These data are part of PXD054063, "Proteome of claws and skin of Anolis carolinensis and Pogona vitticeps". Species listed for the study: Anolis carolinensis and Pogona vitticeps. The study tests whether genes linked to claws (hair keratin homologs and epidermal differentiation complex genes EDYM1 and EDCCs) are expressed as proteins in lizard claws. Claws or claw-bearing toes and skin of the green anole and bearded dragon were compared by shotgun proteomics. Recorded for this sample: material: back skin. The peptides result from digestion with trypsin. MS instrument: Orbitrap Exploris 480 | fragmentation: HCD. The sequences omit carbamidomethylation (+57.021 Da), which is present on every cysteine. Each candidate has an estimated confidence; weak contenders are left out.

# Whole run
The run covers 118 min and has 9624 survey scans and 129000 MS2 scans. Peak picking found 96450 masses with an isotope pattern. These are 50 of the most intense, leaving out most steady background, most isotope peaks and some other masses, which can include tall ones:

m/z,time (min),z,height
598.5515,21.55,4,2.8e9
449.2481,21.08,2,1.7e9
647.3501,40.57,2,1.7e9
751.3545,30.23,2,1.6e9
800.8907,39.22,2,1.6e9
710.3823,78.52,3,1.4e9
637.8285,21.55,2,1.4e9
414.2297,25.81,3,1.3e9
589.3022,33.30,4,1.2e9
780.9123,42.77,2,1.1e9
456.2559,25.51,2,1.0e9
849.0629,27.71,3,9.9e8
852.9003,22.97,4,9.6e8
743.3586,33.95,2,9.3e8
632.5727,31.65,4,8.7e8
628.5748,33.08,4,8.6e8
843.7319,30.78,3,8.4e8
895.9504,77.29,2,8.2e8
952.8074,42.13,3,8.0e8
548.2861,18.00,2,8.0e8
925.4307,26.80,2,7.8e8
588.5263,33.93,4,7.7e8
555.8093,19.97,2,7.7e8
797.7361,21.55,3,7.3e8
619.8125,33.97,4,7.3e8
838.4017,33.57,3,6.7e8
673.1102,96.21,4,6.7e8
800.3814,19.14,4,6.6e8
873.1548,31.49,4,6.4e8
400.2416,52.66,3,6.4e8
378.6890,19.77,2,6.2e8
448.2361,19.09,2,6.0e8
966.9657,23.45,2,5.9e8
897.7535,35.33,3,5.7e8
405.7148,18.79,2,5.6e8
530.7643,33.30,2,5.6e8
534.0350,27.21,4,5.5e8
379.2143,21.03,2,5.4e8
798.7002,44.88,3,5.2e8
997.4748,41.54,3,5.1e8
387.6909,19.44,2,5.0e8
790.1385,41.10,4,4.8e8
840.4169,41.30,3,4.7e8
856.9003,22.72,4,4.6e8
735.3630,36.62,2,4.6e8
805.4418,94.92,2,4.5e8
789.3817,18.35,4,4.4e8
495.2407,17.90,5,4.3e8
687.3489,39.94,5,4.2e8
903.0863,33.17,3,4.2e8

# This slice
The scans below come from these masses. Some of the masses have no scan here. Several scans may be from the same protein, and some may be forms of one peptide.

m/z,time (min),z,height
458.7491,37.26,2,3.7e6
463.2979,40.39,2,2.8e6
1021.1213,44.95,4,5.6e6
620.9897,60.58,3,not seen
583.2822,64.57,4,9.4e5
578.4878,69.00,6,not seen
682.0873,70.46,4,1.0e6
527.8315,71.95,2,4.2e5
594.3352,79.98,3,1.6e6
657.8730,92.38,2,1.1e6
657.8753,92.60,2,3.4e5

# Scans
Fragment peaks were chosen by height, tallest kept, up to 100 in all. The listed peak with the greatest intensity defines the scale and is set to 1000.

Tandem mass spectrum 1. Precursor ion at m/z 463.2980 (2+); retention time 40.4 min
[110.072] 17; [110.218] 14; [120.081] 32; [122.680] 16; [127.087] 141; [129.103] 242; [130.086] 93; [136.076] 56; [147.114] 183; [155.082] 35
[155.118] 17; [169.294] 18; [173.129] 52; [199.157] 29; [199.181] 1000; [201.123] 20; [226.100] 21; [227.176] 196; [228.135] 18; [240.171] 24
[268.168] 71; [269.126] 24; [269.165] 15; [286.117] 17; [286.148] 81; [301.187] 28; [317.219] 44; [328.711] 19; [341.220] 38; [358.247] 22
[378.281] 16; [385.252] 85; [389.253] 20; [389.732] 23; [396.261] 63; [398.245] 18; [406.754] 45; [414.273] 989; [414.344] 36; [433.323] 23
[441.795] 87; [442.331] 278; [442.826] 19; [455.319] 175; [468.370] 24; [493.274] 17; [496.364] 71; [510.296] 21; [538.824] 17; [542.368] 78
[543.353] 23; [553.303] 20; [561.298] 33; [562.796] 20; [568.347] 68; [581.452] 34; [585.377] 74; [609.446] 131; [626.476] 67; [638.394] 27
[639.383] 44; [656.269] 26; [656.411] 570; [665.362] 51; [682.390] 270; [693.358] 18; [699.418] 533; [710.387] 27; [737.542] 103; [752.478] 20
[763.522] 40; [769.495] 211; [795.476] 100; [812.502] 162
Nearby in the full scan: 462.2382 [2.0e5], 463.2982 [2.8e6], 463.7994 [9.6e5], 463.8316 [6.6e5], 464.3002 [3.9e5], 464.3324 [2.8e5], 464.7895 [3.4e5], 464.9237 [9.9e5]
Identified fragments: y1 at 147.114 | y3 at 317.219 | y4 at 414.273 | y5 at 585.377 | y6 at 699.418 | y7 at 812.502 | y7++ at 406.754 | b2 at 227.176 | b3 at 341.220 | y1-H2O at 129.103 | y1-NH3 at 130.086 | y4-H2O at 396.261 | y5-NH3 at 568.347 | y6-NH3 at 682.390 | y7-NH3 at 795.476 | y7-NH3++ at 398.245 | a2 at 199.181 | internal PG-CO at 127.087 | internal PG at 155.082 | internal LN at 228.135 | internal PGL at 268.168
Leading candidate: LLNK(carb)PGLK, probability 0.90
Protein: Aldo-keto reductase family 1 member B1 isoform X1 (AKR1B1, A0A6J0V4A6)

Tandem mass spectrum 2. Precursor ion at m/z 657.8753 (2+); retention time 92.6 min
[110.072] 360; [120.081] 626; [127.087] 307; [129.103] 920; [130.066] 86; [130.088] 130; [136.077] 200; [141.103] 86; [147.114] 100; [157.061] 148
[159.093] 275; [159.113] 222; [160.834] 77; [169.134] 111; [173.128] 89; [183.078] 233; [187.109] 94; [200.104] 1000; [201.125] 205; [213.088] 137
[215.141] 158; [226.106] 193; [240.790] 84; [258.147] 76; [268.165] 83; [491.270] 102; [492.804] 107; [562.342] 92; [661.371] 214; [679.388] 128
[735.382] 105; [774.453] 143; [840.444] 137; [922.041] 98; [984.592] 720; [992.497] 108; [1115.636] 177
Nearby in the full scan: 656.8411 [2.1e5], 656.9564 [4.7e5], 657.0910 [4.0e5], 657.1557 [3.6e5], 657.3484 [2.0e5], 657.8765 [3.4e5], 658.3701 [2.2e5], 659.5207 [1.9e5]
Identified fragments: y1 at 147.114 | y4 at 491.270 | y6 at 661.371 | y7 at 774.453 | y9 at 984.592 | y9++ at 492.804 | y10 at 1115.636 | b2 at 200.104 | y1-H2O at 129.103 | y1-NH3 at 130.088 | b2-NH3 at 183.078 | imm(W) at 159.093
Leading candidate: AQMPILGLGTWK, probability 0.90
Protein: Aldo-keto reductase family 1 member B1 isoform X1 (AKR1B1, A0A6J0V4A6)

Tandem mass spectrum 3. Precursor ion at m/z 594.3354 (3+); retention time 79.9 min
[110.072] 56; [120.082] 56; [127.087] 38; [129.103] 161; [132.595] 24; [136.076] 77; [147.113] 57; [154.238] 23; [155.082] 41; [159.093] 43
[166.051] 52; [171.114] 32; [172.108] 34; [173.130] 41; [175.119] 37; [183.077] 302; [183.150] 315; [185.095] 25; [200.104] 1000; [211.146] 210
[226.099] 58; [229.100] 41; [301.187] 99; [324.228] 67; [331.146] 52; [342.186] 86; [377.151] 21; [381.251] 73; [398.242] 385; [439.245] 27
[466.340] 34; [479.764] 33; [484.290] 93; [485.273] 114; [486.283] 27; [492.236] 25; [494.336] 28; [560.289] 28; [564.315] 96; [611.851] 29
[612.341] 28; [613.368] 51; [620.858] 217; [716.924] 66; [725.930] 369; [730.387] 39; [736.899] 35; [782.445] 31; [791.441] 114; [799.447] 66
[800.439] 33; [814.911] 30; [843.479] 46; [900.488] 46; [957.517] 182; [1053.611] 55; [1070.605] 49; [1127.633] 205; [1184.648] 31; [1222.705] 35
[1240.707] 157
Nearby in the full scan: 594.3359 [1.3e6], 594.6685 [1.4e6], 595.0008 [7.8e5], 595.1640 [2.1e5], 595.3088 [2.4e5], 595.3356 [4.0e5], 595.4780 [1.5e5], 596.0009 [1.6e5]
Relative to scan 2, the neutral mass is about 466.25 Da heavier. The peaks in common include scan 2's b2 and y1. Moved by the same mass, divided by the ion's charge: that scan's y4 to 957.517 (y9 here), y6 to 1127.633 (y11 here), y7 to 1240.707 (y12 here), y9++ to 725.930 (y14++ here).
Identified fragments: y1 at 147.113 | y3 at 301.187 | y4 at 398.242 | y5 at 485.273 | y6 at 613.368 | y7 at 799.447 | y8 at 900.488 | y9 at 957.517 | y10 at 1070.605 | y11 at 1127.633 | y11++ at 564.315 | y12 at 1240.707 | y12++ at 620.858 | y14++ at 725.930 | y14+++ at 484.290 | y15++ at 791.441 | b2 at 200.104 | b3 at 331.146 | y1-H2O at 129.103 | y12-H2O at 1222.705 | y12-H2O++ at 611.851 | y12-NH3++ at 612.341 | y14-H2O++ at 716.924 | y15-H2O++ at 782.445 | b2-NH3 at 183.077 | a2 at 172.108 | internal PG-CO at 127.087 | internal PG at 155.082 | internal LG at 171.114 | internal PI-CO at 183.150 | internal PI at 211.146 | internal MP at 229.100 | internal PIL at 324.228 | internal MPI at 342.186 | internal PILG at 381.251 | internal PILGL at 494.336 | imm(W) at 159.093
Leading candidate: AQMPILGLGTWKSPPGK, probability 0.99
Protein: Aldo-keto reductase family 1 member B1 isoform X1 (AKR1B1, A0A6J0V4A6)

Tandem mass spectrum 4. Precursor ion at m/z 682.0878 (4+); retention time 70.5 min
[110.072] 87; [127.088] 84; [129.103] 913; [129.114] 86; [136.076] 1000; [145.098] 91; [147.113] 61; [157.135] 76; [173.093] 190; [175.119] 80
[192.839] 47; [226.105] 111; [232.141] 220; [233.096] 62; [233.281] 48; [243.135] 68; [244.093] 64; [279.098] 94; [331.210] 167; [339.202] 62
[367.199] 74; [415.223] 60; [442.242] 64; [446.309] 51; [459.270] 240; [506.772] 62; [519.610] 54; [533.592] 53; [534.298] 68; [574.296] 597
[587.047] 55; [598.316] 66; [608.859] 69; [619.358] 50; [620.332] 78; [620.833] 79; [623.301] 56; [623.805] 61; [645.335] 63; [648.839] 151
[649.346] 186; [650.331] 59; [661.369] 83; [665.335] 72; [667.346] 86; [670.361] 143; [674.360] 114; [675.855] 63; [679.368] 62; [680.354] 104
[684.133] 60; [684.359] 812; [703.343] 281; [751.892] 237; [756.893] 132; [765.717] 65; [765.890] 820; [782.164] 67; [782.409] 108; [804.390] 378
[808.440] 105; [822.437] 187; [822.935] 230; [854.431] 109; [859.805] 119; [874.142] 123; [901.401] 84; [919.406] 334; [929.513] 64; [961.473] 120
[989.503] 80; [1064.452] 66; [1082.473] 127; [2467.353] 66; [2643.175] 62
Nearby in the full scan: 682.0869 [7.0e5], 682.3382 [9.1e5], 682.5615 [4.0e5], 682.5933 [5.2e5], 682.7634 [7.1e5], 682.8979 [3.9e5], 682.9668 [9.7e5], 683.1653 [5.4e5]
Identified fragments: y1 at 175.119 | y2 at 232.141 | y3 at 331.210 | y4 at 459.270 | y5 at 574.296 | y6 at 703.343 | y7 at 804.390 | y8 at 919.406 | y9 at 1082.473 | b2 at 173.093 | b4 at 415.223 | b11++ at 620.332 | b12++ at 648.839 | b13++ at 684.359 | b14++ at 765.890 | b15++ at 822.437 | b17++ at 961.473 | y4-NH3 at 442.242 | y8-H2O at 901.401 | y9-H2O at 1064.452 | b13-NH3++ at 675.855 | b14-H2O++ at 756.893 | a2 at 145.098 | internal IE at 243.135 | internal DQ at 244.093 | internal YD at 279.098 | imm(H) at 110.072 | imm(R) at 129.114 | imm(Y) at 136.076 | b11++ iso1 at 620.833 | b12++ iso1 at 649.346 | b15++ iso1 at 822.935
Leading candidate: TAIEVGFRHIDGAYIYDTEDQVGR, probability 0.50 / TAIEVGFRHIDGAYLYDTEDQVGR, probability 0.50
The I/L forms fit the peaks equally well.
Protein: a variant or close relative of Aldo-keto reductase family 1 member B1 isoform X1 (AKR1B1, A0A6J0V4A6)

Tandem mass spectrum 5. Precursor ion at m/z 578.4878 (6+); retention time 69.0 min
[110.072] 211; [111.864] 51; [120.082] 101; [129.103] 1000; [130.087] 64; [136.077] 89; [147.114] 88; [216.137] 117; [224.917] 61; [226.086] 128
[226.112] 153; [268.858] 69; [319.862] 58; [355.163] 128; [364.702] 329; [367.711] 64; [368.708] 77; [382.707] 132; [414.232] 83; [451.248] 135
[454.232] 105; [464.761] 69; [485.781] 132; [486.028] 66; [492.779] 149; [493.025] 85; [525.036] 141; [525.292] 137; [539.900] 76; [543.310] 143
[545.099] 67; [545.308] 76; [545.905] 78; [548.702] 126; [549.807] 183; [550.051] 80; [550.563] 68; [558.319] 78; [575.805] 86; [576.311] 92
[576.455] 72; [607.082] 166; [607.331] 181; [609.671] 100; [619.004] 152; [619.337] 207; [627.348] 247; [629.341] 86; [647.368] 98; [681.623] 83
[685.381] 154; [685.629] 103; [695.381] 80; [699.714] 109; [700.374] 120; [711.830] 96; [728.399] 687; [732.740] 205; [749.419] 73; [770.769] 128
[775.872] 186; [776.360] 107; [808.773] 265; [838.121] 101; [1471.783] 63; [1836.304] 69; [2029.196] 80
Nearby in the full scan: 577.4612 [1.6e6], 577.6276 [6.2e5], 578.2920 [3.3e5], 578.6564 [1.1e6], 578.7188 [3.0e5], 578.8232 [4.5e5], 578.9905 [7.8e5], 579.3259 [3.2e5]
Identified fragments: nothing assigned
Leading candidate: no confident match

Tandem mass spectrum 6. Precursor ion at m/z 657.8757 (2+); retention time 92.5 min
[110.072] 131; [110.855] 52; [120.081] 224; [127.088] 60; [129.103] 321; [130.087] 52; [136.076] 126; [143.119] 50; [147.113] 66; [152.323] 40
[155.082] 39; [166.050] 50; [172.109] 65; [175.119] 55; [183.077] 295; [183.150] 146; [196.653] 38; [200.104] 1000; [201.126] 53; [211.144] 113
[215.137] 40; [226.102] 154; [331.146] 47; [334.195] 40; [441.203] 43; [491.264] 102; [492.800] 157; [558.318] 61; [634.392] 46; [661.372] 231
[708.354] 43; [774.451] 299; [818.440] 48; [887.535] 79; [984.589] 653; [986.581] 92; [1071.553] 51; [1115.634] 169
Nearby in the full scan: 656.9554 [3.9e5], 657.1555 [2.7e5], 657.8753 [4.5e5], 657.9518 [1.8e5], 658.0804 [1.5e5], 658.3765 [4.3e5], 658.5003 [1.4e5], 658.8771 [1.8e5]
Same precursor as scan 2 and at about the same time. Recurring here: that scan's b2, y1, y4, y6, y7, y9, y9++ and y10.
Identified fragments: y1 at 147.113 | y4 at 491.264 | y6 at 661.372 | y7 at 774.451 | y8 at 887.535 | y9 at 984.589 | y9++ at 492.800 | y10 at 1115.634 | y10++ at 558.318 | b2 at 200.104 | b3 at 331.146 | y1-H2O at 129.103 | y1-NH3 at 130.087 | b2-NH3 at 183.077 | a2 at 172.109 | internal PI-CO at 183.150 | internal PI at 211.144
Leading candidate: AQMPILGLGTWK, probability 0.90
Protein: Aldo-keto reductase family 1 member B1 isoform X1 (AKR1B1, A0A6J0V4A6)

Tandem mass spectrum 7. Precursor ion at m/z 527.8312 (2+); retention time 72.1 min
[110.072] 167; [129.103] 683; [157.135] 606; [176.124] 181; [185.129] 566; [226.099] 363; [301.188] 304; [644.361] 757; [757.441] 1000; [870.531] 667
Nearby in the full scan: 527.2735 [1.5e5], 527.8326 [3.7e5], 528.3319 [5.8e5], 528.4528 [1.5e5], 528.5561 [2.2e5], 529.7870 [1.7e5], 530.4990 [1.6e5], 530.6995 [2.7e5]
Identified fragments: y3 at 301.188 | y6 at 644.361 | y7 at 757.441 | y8 at 870.531 | b2 at 185.129 | y1-H2O at 129.103 | a2 at 157.135
Leading candidate: ALILTEIGPK, probability 0.90
Protein: Inositol-1-monophosphatase (IMPA2, A0A6J0TKY0)

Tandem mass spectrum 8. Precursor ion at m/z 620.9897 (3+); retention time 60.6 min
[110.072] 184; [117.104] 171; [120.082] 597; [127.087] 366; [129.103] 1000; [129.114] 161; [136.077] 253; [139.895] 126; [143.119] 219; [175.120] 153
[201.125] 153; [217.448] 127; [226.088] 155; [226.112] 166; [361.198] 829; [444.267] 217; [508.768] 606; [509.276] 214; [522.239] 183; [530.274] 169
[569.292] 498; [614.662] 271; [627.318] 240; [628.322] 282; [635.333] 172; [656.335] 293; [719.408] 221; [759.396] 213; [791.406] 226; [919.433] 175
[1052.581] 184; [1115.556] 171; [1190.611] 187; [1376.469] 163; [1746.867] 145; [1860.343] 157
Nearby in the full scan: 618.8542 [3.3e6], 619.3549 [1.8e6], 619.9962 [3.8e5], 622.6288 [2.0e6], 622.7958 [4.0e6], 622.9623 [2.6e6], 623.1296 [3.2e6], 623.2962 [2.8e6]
Identified fragments: nothing assigned
Leading candidate: unknown

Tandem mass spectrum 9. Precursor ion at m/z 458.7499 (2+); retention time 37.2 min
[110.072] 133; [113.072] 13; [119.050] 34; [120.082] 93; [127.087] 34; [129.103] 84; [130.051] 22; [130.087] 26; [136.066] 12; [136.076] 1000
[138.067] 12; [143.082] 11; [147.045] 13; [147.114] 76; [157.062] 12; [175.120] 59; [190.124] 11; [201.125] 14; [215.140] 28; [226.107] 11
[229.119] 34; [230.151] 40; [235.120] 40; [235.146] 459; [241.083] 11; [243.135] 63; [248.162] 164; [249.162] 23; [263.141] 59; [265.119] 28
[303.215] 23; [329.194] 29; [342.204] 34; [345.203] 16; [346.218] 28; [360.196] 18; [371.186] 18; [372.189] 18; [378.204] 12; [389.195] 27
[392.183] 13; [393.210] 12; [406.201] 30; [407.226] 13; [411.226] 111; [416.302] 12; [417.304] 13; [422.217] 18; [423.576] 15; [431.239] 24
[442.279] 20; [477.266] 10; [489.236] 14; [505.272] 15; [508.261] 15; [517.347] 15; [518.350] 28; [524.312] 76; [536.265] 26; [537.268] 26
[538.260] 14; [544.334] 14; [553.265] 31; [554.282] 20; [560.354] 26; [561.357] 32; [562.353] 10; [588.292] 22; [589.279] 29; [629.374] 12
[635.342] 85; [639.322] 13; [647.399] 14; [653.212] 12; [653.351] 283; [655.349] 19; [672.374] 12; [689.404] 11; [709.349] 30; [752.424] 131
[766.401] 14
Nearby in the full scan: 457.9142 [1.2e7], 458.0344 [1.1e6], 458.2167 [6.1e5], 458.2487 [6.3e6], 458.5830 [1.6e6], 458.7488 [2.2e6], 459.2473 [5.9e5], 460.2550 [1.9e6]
Identified fragments: y1 at 147.114 | y2 at 248.162 | y3 at 411.226 | y4 at 524.312 | y5 at 653.351 | y6 at 752.424 | b2 at 263.141 | b3 at 392.183 | b4 at 505.272 | y1-H2O at 129.103 | y1-NH3 at 130.087 | y2-H2O at 230.151 | y3-H2O at 393.210 | y5-H2O at 635.342 | a2 at 235.146 | internal VE-CO at 201.125 | internal EL-CO at 215.140 | internal VE at 229.119 | internal EL at 243.135 | internal YT at 265.119 | internal VEL at 342.204 | internal LYT-H2O at 360.196 | internal LYT at 378.204 | internal ELY at 406.201 | imm(Y) at 136.076
Leading candidate: YVELYTK as its M+1 isotope, probability 0.99
Protein: Aldo-keto reductase family 1 member B1 isoform X1 (AKR1B1, A0A6J0V4A6)

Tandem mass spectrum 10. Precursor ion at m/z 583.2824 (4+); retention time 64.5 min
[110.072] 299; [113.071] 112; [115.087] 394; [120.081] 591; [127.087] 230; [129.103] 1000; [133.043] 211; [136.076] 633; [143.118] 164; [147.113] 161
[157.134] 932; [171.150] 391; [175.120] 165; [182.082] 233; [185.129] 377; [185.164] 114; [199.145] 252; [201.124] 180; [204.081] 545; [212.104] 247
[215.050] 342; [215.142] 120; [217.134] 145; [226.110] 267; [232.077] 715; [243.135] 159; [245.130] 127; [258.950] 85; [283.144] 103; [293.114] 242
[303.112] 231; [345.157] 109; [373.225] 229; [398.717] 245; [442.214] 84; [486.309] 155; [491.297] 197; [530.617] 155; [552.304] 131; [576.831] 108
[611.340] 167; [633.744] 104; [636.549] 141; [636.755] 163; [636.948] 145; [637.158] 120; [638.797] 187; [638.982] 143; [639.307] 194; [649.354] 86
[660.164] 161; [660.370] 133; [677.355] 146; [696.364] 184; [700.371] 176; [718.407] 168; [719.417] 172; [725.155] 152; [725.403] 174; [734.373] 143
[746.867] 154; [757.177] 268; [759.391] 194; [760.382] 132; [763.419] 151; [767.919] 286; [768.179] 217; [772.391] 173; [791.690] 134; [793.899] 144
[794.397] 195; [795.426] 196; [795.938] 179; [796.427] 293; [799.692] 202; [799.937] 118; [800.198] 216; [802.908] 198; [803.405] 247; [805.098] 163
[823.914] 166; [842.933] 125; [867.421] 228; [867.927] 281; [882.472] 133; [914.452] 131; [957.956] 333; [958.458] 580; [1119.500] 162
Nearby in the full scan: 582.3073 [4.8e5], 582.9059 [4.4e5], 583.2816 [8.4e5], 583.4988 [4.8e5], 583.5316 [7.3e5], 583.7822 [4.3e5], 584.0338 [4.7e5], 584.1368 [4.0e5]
Identified fragments: y1 at 182.082 | y4 at 552.304 | y6 at 796.427 | y6++ at 398.717 | y10++ at 677.355 | y11++ at 734.373 | y14++ at 914.452 | y15++ at 957.956 | y15+++ at 638.982 | b2 at 232.077 | b3 at 303.112 | y2-H2O at 293.114 | a2 at 204.081 | internal PFK at 373.225 | internal PFKI at 486.309 | imm(H) at 110.072 | imm(F) at 120.081 | imm(C(cam)) at 133.043 | imm(Y) at 136.076 | y15++ iso1 at 958.458
Leading candidate: ACALSSCINHKEYPFKIEY, probability 0.99
Protein: Aldo-keto reductase family 1 member B1 isoform X1 (AKR1B1, A0A6J0V4A6)

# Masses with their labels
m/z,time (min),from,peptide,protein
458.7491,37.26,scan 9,YVELYTK as its M+1 isotope,AKR1B1
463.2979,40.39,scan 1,LLNK(carb)PGLK,AKR1B1
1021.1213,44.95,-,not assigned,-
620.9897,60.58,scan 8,not assigned,-
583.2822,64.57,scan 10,ACALSSCINHKEYPFKIEY,AKR1B1
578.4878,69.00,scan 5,not assigned,-
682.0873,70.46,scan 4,TAIEVGFRHIDGAYIYDTEDQVGR (I or L uncertain),a variant or close relative of AKR1B1
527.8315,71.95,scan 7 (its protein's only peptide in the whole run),ALILTEIGPK,IMPA2 (rests on one peptide)
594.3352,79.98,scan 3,AQMPILGLGTWKSPPGK,AKR1B1
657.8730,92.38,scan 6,AQMPILGLGTWK,AKR1B1
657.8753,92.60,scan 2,AQMPILGLGTWK,AKR1B1

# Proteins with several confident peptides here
- Scans 1, 2, 3, 4, 6, 9 and 10: 6 peptides of Aldo-keto reductase family 1 member B1 isoform X1 (AKR1B1, A0A6J0V4A6) or of its close relatives.